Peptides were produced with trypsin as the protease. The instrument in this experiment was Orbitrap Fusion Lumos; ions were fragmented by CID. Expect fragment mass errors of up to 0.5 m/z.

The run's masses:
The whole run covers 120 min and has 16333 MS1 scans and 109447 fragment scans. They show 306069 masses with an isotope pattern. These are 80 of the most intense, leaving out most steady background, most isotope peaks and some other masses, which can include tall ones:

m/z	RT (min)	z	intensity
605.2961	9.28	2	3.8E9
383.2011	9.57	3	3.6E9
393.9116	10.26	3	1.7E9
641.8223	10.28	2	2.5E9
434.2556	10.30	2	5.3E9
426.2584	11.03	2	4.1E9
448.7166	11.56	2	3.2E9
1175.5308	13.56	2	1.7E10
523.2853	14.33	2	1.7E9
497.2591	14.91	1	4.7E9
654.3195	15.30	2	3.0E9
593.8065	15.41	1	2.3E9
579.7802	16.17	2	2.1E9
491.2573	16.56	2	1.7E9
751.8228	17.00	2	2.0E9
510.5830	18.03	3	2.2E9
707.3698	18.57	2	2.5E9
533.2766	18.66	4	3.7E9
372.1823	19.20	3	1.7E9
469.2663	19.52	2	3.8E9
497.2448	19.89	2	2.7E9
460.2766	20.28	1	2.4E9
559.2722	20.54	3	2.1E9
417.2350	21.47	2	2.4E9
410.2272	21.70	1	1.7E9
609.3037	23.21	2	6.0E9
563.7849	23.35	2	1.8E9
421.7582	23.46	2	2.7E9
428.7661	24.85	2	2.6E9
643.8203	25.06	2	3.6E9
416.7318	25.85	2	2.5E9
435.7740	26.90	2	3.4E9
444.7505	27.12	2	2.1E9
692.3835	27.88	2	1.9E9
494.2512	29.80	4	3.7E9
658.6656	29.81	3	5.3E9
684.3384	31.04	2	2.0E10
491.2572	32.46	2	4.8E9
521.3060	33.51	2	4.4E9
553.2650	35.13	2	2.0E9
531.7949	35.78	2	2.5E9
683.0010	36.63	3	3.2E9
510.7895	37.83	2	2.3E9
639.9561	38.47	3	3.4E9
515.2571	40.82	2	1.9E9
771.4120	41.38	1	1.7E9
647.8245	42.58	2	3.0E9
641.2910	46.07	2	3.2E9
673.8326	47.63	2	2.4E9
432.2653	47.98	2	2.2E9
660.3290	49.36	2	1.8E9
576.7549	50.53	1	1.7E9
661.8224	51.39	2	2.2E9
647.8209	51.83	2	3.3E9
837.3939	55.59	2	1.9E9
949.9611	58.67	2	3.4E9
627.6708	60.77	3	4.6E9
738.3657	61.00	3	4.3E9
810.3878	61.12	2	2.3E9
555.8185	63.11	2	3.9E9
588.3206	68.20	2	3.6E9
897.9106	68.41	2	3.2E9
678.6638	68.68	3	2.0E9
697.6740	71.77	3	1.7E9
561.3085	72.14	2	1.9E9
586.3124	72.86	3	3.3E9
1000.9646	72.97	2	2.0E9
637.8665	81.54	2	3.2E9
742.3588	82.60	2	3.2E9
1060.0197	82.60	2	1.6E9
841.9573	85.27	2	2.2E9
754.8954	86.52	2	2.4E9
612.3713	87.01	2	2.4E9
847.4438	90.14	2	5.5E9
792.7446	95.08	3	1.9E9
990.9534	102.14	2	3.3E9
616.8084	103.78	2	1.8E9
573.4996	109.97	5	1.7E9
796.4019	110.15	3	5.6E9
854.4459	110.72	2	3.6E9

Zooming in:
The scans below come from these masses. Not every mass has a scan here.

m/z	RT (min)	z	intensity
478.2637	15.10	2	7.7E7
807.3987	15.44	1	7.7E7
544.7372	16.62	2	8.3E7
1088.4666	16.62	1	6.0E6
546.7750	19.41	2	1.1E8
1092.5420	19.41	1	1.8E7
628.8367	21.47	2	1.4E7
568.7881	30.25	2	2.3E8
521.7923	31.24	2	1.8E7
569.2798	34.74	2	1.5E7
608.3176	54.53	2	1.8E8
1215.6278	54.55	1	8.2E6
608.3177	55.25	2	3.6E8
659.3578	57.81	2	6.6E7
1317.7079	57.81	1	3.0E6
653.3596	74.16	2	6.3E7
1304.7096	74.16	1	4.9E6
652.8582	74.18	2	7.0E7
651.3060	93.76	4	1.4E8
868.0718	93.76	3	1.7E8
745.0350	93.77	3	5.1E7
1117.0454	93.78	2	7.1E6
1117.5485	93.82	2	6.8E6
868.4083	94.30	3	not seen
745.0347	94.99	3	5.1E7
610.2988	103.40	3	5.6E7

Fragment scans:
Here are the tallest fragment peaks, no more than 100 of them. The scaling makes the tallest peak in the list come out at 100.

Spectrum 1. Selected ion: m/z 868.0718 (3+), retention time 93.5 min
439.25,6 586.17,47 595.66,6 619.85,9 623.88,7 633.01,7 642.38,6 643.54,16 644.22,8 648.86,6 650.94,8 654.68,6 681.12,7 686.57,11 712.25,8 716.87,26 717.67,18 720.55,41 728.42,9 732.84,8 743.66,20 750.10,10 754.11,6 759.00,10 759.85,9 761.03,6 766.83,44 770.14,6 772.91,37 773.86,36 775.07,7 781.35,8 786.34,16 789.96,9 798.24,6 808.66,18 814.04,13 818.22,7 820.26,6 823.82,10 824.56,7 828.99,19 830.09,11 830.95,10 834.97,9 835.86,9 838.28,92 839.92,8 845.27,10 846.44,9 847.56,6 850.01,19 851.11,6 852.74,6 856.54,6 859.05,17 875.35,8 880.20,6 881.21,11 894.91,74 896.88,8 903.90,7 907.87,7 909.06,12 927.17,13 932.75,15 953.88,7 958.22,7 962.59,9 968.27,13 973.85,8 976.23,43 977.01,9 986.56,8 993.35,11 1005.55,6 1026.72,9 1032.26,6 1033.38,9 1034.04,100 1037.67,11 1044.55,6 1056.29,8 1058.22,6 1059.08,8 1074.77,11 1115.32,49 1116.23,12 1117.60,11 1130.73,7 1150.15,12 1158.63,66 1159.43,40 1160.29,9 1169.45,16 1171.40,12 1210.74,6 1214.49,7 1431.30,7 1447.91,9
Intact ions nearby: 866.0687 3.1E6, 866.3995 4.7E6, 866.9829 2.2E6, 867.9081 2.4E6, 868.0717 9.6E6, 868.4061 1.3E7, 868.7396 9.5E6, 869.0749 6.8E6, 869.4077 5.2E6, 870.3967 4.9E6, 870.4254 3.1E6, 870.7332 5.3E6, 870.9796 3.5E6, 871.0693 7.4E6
Fragment matches: y11²⁺ (586.17); y15²⁺ (838.28); y16²⁺ +I (894.91); y17²⁺ +Y (976.23); y18²⁺ +D (1034.04); y19²⁺ +Y (1115.32); b7 (927.17); b8 +E (1056.29); b9 +I (1169.45); b16²⁺ (973.85); b21²⁺ (1214.49)
Best hit: GC[Nethylmaleimide]SYDYIEIFDGPHHSSPLIAR
Confidence in the match: 0.99

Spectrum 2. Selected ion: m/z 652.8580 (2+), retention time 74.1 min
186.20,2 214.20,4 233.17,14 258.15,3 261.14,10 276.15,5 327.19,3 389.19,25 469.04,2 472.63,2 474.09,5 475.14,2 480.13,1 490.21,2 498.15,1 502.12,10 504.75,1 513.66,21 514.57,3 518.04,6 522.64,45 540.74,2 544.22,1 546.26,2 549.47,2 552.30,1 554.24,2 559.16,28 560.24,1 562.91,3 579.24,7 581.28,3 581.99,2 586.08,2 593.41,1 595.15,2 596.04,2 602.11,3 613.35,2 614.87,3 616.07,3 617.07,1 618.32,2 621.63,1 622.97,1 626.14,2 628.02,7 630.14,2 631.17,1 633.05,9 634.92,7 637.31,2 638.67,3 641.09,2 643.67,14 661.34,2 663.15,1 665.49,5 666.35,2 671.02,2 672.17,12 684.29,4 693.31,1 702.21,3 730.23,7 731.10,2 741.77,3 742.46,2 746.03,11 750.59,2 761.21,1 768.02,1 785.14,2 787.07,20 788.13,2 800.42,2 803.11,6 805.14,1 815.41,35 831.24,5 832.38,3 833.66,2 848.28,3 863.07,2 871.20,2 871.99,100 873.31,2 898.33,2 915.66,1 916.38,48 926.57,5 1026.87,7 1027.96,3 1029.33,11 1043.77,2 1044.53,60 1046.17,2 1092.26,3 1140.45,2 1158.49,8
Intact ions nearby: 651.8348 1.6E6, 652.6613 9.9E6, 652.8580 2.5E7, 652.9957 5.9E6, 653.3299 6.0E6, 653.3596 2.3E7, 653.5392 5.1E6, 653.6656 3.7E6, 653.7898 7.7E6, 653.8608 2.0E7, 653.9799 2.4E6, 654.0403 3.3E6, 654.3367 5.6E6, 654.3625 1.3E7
Fragment matches: y2 +EK (276.15); y4 +LI (502.12); y5 +G (559.16); y6 +L (672.17); y7 +D (787.07); y8 +E (916.38); y9 +Q (1044.53); y9²⁺ (522.64); y10²⁺ +I (579.24); b2 +FI (261.14); b4 +QE (518.04); b5 +D (633.05); b6 +L (746.03); b7 +G (803.11); b9 +LI (1029.33); b10 +E (1158.49); y9-H2O²⁺ (513.66); a2 (233.17); y3 or b3 (389.19); p-H2O²⁺ (643.67); y5 M+1 (560.24); y7 M+1 (788.13)
Best hit: FIQEDLGLIEK
Confidence in the match: 0.99

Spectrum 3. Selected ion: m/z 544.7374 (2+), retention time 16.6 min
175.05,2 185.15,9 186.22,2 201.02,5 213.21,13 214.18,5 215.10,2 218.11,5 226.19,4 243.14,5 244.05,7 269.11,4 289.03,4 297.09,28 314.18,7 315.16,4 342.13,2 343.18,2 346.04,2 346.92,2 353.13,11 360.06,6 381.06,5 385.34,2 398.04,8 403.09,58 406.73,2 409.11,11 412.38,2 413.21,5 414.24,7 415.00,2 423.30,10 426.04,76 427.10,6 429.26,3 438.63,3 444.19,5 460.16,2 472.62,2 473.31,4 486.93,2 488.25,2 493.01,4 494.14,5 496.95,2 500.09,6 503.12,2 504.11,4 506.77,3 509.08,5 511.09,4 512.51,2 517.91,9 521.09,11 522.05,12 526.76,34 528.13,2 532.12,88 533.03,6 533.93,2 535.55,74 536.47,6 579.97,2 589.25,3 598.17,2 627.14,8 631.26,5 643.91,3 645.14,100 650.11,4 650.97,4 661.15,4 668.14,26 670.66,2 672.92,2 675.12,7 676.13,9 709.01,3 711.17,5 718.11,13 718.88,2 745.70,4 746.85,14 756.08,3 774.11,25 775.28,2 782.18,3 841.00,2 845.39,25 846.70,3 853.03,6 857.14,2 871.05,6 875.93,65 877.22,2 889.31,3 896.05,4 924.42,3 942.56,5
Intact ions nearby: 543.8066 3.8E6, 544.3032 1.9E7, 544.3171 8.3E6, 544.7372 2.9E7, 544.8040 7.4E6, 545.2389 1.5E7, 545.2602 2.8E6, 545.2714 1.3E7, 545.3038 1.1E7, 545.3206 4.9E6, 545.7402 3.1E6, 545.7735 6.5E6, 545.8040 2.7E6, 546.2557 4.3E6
Fragment matches: y1 +R (175.05); y2 +C[Nethylmaleimide] (403.09); y3 +E (532.12); y4 +L (645.14); y5 +E (774.11); y6 +A (845.39); y6²⁺ (423.30); b2 +EN (244.05); b4 +AE (444.19); b3-H2O (297.09); b4-H2O (426.04); b6-H2O (668.14); p-H2O²⁺ (535.55); y3 M+1 (533.03); y5 M+1 (775.28)
Best hit: ENAELEC[Nethylmaleimide]R
Confidence in the match: 0.99

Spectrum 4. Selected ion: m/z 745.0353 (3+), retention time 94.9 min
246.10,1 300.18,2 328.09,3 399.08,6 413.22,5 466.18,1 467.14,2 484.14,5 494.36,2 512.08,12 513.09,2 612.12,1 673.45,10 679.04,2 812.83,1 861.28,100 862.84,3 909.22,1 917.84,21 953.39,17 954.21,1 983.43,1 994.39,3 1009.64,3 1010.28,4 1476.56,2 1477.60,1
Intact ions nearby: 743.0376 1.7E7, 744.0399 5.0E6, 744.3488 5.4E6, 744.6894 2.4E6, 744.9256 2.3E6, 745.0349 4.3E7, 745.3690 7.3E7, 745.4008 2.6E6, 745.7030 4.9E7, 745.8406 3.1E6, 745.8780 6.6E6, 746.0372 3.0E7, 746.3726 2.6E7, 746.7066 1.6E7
Fragment matches: y2 +AR (246.10); y14²⁺ (861.28); y15²⁺ +L (917.84); y16²⁺ +A (953.39); y17²⁺ +I (1010.28); y17³⁺ (673.45); b3 +VDI (328.09); b4 +A (399.08); b5 +L (512.08); b17²⁺ (994.39); a3 (300.18); a5 (484.14); b5 M+1 (513.09)
Best hit: VDIALPC[Nethylmaleimide]ATQNELHLEDAR
Confidence in the match: 0.90

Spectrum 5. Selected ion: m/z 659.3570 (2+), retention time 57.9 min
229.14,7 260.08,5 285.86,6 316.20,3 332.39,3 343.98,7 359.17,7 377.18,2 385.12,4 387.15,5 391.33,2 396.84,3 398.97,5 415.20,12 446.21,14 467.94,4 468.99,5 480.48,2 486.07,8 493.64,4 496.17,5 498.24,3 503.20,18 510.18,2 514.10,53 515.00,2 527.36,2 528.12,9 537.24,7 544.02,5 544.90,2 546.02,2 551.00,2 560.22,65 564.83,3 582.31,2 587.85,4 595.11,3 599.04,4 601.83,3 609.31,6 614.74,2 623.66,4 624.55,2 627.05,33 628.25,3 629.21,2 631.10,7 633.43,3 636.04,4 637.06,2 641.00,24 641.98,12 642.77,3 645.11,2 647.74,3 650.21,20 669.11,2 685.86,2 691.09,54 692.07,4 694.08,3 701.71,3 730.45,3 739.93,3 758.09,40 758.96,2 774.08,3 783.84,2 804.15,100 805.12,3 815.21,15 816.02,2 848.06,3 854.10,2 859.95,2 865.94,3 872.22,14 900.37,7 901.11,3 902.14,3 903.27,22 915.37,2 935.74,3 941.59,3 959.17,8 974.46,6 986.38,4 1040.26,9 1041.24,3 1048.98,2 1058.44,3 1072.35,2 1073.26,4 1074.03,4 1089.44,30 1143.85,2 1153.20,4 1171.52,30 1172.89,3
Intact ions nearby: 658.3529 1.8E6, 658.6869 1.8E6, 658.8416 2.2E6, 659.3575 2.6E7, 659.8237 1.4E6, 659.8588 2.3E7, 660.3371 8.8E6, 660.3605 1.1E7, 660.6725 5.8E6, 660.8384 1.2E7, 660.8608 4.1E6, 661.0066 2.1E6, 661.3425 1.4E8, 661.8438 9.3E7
Fragment matches: y2 +IK (260.08); y3 +V (359.17); y4 +S (446.21); y5 +G (503.20); y6 +G (560.22); y7 +M (691.09); y8 +I (804.15); y9 +V (903.27); y10 +A (974.46); y11 +D (1089.44); b3 +VED (343.98); b4 +A (415.20); b5 +V (514.10); b6 +I (627.05); b7 +M (758.09); b8 +G (815.21); b9 +G (872.22); b10 +S (959.17); b11 +V (1058.44); b12 +I (1171.52); b5-H2O (496.17); b11-H2O (1040.26); a5 or y5-NH3 (486.07); p-H2O²⁺ (650.21); b5 M+1 (515.00); y7 M+1 (692.07); b7 M+1 (758.96); y8 M+1 (805.12); b8 M+1 (816.02); b11-H2O M+1 (1041.24)
Best hit: VEDAVIMGGSVIK
Confidence in the match: 0.99

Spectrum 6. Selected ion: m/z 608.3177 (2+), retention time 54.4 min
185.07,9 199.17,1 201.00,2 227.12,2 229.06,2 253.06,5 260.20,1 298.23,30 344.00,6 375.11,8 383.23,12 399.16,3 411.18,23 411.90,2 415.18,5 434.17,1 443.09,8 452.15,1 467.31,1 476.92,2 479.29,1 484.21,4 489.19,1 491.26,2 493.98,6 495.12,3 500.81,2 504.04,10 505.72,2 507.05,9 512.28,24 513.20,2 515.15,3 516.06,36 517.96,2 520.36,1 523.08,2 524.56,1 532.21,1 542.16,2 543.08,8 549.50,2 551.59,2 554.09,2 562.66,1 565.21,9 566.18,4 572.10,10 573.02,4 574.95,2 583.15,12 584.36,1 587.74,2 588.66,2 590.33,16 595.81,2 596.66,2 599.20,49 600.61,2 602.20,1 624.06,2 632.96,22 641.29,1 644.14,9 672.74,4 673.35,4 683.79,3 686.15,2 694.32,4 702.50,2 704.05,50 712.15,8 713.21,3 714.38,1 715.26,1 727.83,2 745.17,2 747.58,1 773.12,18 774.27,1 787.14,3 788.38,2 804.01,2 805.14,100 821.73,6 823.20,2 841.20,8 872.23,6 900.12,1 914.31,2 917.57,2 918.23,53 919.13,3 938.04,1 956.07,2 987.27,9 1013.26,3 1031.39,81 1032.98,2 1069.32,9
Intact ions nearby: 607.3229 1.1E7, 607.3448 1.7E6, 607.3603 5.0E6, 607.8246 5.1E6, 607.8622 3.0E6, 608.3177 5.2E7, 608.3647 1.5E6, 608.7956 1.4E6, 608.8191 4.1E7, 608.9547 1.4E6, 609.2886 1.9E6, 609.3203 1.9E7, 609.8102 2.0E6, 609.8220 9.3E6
Fragment matches: y2 +C[Nethylmaleimide]K (375.11); y3 +E (504.04); y4 +E (632.96); y5 +A (704.05); y6 +T (805.14); y7 +L (918.23); y8 +L (1031.39); y8²⁺ (516.06); b2 +AI (185.07); b3 +L (298.23); b4 +L (411.18); b5 +T (512.28); b6 +A (583.15); b7 +E (712.15); b8 +E (841.20); b9 +C[Nethylmaleimide] (1069.32); y6-H2O (787.14); y8-H2O (1013.26); y8-H2O²⁺ (507.05); b6-H2O (565.21); b7-H2O (694.32); a4 (383.23); a5 (484.21); p-H2O²⁺ (599.20); b5 M+1 (513.20); b6-H2O M+1 (566.18); b7 M+1 (713.21); y7 M+1 (919.13)
Best hit: AILLTAEEC[Nethylmaleimide]K
Confidence in the match: 0.99

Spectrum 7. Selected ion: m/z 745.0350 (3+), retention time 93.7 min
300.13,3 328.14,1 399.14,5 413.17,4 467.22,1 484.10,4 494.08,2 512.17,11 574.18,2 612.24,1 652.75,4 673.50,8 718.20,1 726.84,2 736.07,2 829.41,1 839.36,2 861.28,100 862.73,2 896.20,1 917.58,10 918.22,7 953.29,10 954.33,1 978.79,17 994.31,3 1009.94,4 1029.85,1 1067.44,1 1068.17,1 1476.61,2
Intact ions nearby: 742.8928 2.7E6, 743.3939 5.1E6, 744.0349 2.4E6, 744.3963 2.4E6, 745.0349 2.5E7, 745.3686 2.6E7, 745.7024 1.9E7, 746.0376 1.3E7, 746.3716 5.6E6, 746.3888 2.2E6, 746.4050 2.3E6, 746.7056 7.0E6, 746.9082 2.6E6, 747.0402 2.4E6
Same precursor as scan 4. Recurring here: scan 4's b4, b5, b17²⁺, y14²⁺, y15²⁺, y16²⁺, y17²⁺ and y17³⁺.
Fragment matches: y14²⁺ (861.28); y15²⁺ +L (917.58); y16²⁺ +A (953.29); y17²⁺ +I (1009.94); y17³⁺ (673.50); b3 +VDI (328.14); b4 +A (399.14); b5 +L (512.17); b17²⁺ (994.31); b13-NH3 (1476.61); a3 (300.13)
Best hit: VDIALPC[Nethylmaleimide]ATQNELHLEDAR
Confidence in the match: 0.90

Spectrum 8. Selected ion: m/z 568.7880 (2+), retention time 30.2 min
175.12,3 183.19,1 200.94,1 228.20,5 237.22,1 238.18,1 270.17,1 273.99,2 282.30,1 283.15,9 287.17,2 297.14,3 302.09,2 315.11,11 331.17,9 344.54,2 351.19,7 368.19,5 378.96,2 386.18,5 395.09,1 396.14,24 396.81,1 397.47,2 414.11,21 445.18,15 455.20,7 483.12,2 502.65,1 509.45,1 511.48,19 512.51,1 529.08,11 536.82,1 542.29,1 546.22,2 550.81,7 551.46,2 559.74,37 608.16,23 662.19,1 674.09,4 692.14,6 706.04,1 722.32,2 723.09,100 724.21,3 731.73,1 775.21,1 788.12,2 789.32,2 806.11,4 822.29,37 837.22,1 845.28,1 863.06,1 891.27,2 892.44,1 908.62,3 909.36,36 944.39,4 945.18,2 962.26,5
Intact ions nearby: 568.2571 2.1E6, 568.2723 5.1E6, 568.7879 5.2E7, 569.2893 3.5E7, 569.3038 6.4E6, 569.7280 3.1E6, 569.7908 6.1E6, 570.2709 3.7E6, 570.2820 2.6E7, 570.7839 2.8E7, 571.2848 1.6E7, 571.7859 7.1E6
Fragment matches: y1 +R (175.12); y3 +GV (331.17); y4 +N (445.18); y5 +Y (608.16); y6 +D (723.09); y7 +V (822.29); y8 +S (909.36); y8²⁺ (455.20); y9²⁺ +L (511.48); b3 +GGL (228.20); b4 +S (315.11); b5 +V (414.11); b6 +D (529.08); b7 +Y (692.14); b8 +N (806.11); b10 +GV (962.26); b4-H2O (297.14); b5-H2O (396.14); b7-H2O (674.09); b10-H2O (944.39); a4 (287.17); a5 (386.18); p-H2O²⁺ (559.74); y6 M+1 (724.21)
Best hit: GGLSVDYNGVR
Confidence in the match: 0.99

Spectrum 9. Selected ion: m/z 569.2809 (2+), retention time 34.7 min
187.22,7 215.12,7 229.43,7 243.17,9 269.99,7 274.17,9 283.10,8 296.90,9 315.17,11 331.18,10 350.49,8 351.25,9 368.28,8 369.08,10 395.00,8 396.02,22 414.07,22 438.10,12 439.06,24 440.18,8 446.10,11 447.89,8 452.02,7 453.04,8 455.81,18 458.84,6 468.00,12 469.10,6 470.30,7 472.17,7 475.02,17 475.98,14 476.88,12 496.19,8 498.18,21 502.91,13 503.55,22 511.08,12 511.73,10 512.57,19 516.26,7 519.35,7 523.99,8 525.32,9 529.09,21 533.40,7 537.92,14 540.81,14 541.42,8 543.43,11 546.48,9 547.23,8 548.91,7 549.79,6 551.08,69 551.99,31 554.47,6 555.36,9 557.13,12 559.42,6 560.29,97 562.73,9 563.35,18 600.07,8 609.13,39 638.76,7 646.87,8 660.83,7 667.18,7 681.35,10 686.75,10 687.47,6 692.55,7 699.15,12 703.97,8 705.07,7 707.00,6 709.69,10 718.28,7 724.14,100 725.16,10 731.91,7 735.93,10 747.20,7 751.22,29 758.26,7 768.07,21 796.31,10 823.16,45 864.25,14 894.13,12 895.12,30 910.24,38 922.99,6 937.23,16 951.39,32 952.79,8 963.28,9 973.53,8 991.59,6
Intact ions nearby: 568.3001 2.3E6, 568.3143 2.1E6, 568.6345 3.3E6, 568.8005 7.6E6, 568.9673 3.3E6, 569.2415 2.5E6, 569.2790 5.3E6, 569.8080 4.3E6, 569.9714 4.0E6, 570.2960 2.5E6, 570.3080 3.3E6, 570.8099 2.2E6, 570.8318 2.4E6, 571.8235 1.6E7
Relative to scan 8, the neutral mass is about 0.99 Da heavier. Recurring here: that scan's b5, b6 and y3.
Fragment matches: y2 +VR (274.17); y3 +G (331.18); y4 +N[Deamidated] (446.10); y5 +Y (609.13); y6 +D (724.14); y7 +V (823.16); y8 +S (910.24); y8²⁺ (455.81); y10²⁺ +GL (540.81); b5 (414.07); b6 +D (529.09); b9 +YN[Deamidated]G (864.25); b10 +V (963.28); b5-H2O (396.02); b6-H2O (511.08); p-H2O²⁺ (560.29); y6 M+1 (725.16)
Best hit: GGLSVDYN[Deamidated]GVR
Confidence in the match: 0.98

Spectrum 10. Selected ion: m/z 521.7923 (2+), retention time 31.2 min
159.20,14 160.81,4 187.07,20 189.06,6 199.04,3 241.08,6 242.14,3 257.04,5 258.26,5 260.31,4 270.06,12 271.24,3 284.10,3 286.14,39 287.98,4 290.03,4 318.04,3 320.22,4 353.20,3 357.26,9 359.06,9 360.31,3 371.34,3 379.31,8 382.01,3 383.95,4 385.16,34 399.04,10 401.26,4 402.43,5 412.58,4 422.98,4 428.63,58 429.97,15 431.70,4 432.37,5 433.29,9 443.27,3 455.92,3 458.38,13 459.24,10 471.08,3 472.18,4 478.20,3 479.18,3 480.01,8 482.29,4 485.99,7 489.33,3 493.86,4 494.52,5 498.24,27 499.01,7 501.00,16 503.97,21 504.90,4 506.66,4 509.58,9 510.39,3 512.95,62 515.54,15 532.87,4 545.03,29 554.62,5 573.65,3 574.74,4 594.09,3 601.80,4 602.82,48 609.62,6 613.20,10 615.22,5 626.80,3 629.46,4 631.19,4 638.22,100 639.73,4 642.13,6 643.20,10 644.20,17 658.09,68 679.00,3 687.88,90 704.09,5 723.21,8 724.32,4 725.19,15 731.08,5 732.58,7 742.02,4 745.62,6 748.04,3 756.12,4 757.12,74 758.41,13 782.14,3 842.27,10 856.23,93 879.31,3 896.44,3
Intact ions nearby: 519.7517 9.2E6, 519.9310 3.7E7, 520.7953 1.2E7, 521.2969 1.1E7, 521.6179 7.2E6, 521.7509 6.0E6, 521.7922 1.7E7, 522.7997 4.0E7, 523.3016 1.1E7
Fragment matches: y4 (429.97); y5 +D (545.03); y6 +I (658.09); y7 +V (757.12); y7²⁺ (379.31); y8 +V (856.23); y8²⁺ (428.63); b2 +SV (187.07); b3 +V (286.14); b4 +V (385.16); b5 +I (498.24); b6 +D (613.20); p-H2O²⁺ (512.95)
Best hit: SVVVIDPEGK
Confidence in the match: 0.90

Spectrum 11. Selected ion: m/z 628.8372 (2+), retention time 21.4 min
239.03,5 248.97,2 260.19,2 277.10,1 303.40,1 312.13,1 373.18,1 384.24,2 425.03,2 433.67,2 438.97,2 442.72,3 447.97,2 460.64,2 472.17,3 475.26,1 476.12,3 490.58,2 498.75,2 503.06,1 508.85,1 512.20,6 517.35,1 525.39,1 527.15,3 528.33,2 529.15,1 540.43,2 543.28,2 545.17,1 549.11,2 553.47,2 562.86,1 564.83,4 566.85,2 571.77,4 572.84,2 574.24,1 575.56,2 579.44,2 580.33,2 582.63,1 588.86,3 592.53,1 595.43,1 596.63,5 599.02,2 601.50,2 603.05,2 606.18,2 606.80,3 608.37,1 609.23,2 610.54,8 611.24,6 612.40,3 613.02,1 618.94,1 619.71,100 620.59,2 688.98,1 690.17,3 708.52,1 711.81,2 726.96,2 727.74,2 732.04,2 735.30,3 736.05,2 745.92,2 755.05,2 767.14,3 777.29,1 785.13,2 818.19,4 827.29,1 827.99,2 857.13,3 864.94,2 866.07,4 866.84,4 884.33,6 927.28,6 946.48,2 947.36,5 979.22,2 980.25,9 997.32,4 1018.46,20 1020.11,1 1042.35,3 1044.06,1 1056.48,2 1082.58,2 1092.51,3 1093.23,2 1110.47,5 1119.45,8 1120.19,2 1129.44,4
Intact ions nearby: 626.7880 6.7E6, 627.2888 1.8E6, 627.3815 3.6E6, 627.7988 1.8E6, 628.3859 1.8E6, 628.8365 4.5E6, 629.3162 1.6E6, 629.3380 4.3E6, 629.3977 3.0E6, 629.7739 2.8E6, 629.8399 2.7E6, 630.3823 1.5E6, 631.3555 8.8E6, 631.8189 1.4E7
Fragment matches: y2 +LK (260.19); y4 +VL (472.17); y8 (947.36); y9 +A (1018.46); y10 +T (1119.45); b2 +HT (239.03); b8 (884.33); b9 +L (997.32); b10 +L (1110.47); b7-H2O (767.14); b9-NH3 (980.25); b10-H2O (1092.51); p-H2O²⁺ (619.71)
Best hit: HTAEQSMVLLK
Confidence in the match: 0.99

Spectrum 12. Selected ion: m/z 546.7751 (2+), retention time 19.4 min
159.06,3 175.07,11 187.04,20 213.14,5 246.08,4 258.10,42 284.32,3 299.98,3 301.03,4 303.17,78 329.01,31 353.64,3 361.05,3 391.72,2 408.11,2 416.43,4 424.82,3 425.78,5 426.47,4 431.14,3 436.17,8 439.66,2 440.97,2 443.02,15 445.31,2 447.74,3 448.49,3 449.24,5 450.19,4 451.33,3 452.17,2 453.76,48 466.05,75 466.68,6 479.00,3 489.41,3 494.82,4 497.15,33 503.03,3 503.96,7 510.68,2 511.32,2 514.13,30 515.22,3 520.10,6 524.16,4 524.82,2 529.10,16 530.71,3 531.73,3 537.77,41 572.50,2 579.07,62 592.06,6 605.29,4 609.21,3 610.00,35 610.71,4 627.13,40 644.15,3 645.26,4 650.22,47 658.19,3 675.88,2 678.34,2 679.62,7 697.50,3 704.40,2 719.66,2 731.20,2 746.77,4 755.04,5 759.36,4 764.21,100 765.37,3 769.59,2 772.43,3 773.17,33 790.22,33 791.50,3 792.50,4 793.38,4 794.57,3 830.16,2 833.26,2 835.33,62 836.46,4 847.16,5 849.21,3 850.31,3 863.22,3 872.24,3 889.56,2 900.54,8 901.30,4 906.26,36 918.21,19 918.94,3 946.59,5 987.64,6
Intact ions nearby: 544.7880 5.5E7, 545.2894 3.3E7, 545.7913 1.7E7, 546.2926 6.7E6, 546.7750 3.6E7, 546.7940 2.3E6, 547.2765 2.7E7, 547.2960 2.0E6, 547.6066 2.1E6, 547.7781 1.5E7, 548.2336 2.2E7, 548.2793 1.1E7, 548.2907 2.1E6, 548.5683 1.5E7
Fragment matches: y1 +R (175.07); y2 +A (246.08); y3 +G (303.17); y4 +Y (466.05); y5 +L (579.07); y6 +A (650.22); y7 +N (764.21); y8 +A (835.33); y9 +A (906.26); y9²⁺ (453.76); b2 +DA (187.04); b3 +A (258.10); b4 +A (329.01); b5 +N (443.02); b6 +A (514.13); b7 +L (627.13); b8 +Y (790.22); b10 +GA (918.21); b7-H2O (609.21); a4 (301.03); p-H2O²⁺ (537.77); b6 M+1 (515.22); y7 M+1 (765.37); y8 M+1 (836.46)
Best hit: DAAANALYGAR
Confidence in the match: 0.99

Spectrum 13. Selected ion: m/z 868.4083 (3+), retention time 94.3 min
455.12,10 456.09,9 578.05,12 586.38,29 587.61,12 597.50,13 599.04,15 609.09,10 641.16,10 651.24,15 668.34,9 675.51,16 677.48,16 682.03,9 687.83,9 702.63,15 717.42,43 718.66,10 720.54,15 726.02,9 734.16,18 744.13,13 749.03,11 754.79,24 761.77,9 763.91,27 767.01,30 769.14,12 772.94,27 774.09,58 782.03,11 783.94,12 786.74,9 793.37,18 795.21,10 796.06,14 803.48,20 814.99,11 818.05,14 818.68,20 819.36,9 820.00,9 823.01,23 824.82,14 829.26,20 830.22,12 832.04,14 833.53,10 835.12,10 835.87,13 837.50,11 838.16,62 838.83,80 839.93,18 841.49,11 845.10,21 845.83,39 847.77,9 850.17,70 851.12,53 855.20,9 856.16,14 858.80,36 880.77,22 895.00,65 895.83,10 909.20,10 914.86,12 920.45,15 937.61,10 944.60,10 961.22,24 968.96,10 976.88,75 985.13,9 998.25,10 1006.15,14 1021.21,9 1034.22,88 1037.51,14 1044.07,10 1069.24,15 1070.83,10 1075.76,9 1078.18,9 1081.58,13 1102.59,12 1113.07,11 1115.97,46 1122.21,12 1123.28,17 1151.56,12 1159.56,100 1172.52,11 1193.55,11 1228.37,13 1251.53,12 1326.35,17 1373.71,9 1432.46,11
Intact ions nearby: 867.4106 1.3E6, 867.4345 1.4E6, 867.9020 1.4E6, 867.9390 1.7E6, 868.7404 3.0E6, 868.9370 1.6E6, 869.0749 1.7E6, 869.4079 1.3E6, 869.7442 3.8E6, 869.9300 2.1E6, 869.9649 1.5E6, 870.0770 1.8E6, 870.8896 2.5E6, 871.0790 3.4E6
Fragment matches: y11²⁺ (586.38); y13²⁺ +FD (717.42); y14²⁺ +I (774.09); y15²⁺ +E (838.83); y16²⁺ +I (895.00); y17²⁺ +Y (976.88); y18²⁺ +D (1034.22); y19²⁺ +Y (1115.97); y20²⁺ +S (1159.56); b5 (651.24); b13²⁺ (793.37)
Best hit: GC[Nethylmaleimide]SYDYIEIFDGPHHSSPLIAR selected as M+1
Confidence in the match: 0.99

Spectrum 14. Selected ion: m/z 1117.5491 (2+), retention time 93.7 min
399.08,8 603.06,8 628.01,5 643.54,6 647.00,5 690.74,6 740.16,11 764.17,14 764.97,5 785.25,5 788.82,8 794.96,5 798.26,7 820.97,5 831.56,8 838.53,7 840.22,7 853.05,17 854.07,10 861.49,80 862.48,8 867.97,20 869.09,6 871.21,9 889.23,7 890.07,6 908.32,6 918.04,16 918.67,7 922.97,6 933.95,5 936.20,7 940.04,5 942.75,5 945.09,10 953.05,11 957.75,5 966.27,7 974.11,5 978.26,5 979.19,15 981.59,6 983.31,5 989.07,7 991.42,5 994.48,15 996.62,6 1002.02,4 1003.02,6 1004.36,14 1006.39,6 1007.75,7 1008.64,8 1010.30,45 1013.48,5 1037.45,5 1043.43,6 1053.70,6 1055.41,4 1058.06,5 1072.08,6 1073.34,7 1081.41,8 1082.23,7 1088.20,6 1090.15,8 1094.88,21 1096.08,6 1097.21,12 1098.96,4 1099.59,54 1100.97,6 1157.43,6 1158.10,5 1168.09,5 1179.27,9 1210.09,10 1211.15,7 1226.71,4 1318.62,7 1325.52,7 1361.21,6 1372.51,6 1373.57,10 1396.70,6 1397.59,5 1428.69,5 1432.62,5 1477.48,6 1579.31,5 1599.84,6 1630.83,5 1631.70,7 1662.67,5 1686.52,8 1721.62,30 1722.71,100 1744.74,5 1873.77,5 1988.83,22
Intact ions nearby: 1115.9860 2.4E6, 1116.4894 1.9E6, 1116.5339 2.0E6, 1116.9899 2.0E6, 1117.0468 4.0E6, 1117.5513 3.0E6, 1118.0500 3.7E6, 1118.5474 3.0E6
Fragment matches: y5 (603.06); y6 +H (740.16); y11 (1325.52); y14 +PC[Nethylmaleimide]A (1721.62); y14²⁺ (861.49); y15²⁺ +L (918.04); y17²⁺ +IA (1010.30); b4 (399.08); b8 (908.32); b14 (1630.83); b17²⁺ +LED (994.48); b9-H2O (991.42)
Best hit: VDIALPC[Nethylmaleimide]ATQNELHLEDAR selected as M+1
Confidence in the match: 0.99

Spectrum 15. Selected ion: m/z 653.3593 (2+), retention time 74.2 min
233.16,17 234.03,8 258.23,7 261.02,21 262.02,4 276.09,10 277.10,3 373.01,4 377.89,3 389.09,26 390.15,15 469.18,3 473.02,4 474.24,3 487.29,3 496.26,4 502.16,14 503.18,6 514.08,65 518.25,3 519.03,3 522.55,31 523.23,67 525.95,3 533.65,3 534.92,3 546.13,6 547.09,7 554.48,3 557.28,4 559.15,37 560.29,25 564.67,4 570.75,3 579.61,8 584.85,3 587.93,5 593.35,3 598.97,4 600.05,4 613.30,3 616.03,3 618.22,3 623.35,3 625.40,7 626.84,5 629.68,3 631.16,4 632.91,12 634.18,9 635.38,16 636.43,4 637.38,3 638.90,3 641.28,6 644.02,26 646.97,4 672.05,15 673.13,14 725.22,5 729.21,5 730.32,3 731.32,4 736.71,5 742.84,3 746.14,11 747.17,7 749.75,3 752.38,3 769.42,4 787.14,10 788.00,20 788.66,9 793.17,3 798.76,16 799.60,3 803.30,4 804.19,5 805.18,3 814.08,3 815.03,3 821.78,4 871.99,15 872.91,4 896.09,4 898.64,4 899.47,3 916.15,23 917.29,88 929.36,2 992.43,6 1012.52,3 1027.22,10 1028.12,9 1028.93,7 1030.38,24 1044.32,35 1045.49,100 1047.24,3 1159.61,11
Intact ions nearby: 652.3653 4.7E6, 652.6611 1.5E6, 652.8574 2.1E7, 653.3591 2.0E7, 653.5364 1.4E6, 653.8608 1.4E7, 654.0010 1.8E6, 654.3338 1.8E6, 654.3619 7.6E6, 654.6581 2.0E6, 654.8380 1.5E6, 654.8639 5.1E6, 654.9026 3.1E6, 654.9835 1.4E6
Compared with scan 2, the neutral mass is about 1.00 Da heavier. The peaks in common include that scan's b2, y2, y4, y5 and y10²⁺.
Fragment matches: y2 +EK (276.09); y3 +I (389.09); y4 +L (502.16); y5 +G (559.15); y9 (1045.49); y9²⁺ (523.23); y10²⁺ +I (579.61); b2 +FI (261.02); b5 +Q[Deamidated]ED (634.18); b7 +LG (804.19); b8 +L (917.29); b9 +I (1030.38); y9-H2O²⁺ (514.08); b3-NH3 (373.01); b5-H2O (616.03); b6-H2O (729.21); a2 (233.16); b7-NH3 or y7 (787.14); p-H2O²⁺ (644.02); y4 M+1 (503.18); b7 M+1 (805.18)
Best hit: FIQ[Deamidated]EDLGLIEK
Confidence in the match: 0.90

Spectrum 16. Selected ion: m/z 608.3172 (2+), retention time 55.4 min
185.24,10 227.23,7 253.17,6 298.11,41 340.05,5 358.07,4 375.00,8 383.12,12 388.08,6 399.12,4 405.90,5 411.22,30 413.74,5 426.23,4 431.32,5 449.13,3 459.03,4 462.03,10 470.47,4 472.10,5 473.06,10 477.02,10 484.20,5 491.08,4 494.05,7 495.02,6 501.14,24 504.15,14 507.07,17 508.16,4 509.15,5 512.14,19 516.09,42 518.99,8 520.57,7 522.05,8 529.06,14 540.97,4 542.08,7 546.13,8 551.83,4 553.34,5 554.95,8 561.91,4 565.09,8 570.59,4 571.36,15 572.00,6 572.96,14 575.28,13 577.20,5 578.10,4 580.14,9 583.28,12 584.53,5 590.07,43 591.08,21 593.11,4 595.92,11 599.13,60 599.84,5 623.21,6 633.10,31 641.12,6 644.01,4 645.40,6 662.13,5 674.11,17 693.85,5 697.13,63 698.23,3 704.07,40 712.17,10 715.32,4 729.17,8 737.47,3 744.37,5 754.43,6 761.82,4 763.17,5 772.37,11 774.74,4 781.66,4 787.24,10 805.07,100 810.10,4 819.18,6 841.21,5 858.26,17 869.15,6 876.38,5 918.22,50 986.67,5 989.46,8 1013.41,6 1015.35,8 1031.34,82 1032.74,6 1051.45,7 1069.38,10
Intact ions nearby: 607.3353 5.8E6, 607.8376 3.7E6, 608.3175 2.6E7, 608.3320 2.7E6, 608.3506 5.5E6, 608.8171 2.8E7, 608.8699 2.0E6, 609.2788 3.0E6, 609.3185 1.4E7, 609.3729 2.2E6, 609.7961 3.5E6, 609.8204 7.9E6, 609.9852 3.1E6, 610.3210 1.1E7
Same precursor as scan 6. Recurring here: scan 6's y2, y3, y4, y5, y6, y7, y8 and y8²⁺.
Fragment matches: y2 +C[Nethylmaleimide]K (375.00); y3 +E (504.15); y4 +E (633.10); y5 +A (704.07); y6 +T (805.07); y7 +L (918.22); y8 +L (1031.34); y8²⁺ (516.09); y9²⁺ +I (572.96); b3 +AIL (298.11); b4 +L (411.22); b5 +T (512.14); b6 +A (583.28); b7 +E (712.17); b8 +E (841.21); b9 +C[Nethylmaleimide] (1069.38); y2-NH3 (358.07); y6-H2O (787.24); y8-H2O (1013.41); b6-H2O (565.09); b9-H2O (1051.45); a4 (383.12); p-H2O²⁺ (599.13)
Best hit: AILLTAEEC[Nethylmaleimide]K
Confidence in the match: 0.99

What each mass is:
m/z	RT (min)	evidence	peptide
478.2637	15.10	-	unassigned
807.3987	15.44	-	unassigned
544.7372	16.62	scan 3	ENAELEC[Nethylmaleimide]R
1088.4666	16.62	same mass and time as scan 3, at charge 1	ENAELEC[Nethylmaleimide]R
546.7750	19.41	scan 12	DAAANALYGAR
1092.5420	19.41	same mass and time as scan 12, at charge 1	DAAANALYGAR
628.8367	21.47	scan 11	HTAEQSMVLLK
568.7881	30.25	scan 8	GGLSVDYNGVR
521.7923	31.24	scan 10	SVVVIDPEGK
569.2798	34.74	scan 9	GGLSVDYN[Deamidated]GVR
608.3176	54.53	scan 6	AILLTAEEC[Nethylmaleimide]K
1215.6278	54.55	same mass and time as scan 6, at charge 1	AILLTAEEC[Nethylmaleimide]K
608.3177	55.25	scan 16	AILLTAEEC[Nethylmaleimide]K
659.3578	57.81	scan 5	VEDAVIMGGSVIK
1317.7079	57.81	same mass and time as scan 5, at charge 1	VEDAVIMGGSVIK
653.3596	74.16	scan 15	FIQ[Deamidated]EDLGLIEK
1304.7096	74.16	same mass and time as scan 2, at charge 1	FIQEDLGLIEK
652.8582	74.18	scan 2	FIQEDLGLIEK
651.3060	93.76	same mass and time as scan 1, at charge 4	GC[Nethylmaleimide]SYDYIEIFDGPHHSSPLIAR
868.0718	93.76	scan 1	GC[Nethylmaleimide]SYDYIEIFDGPHHSSPLIAR
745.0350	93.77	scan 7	VDIALPC[Nethylmaleimide]ATQNELHLEDAR
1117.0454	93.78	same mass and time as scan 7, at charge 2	VDIALPC[Nethylmaleimide]ATQNELHLEDAR
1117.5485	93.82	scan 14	VDIALPC[Nethylmaleimide]ATQNELHLEDAR selected as M+1
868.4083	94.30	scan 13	GC[Nethylmaleimide]SYDYIEIFDGPHHSSPLIAR selected as M+1
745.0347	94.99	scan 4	VDIALPC[Nethylmaleimide]ATQNELHLEDAR
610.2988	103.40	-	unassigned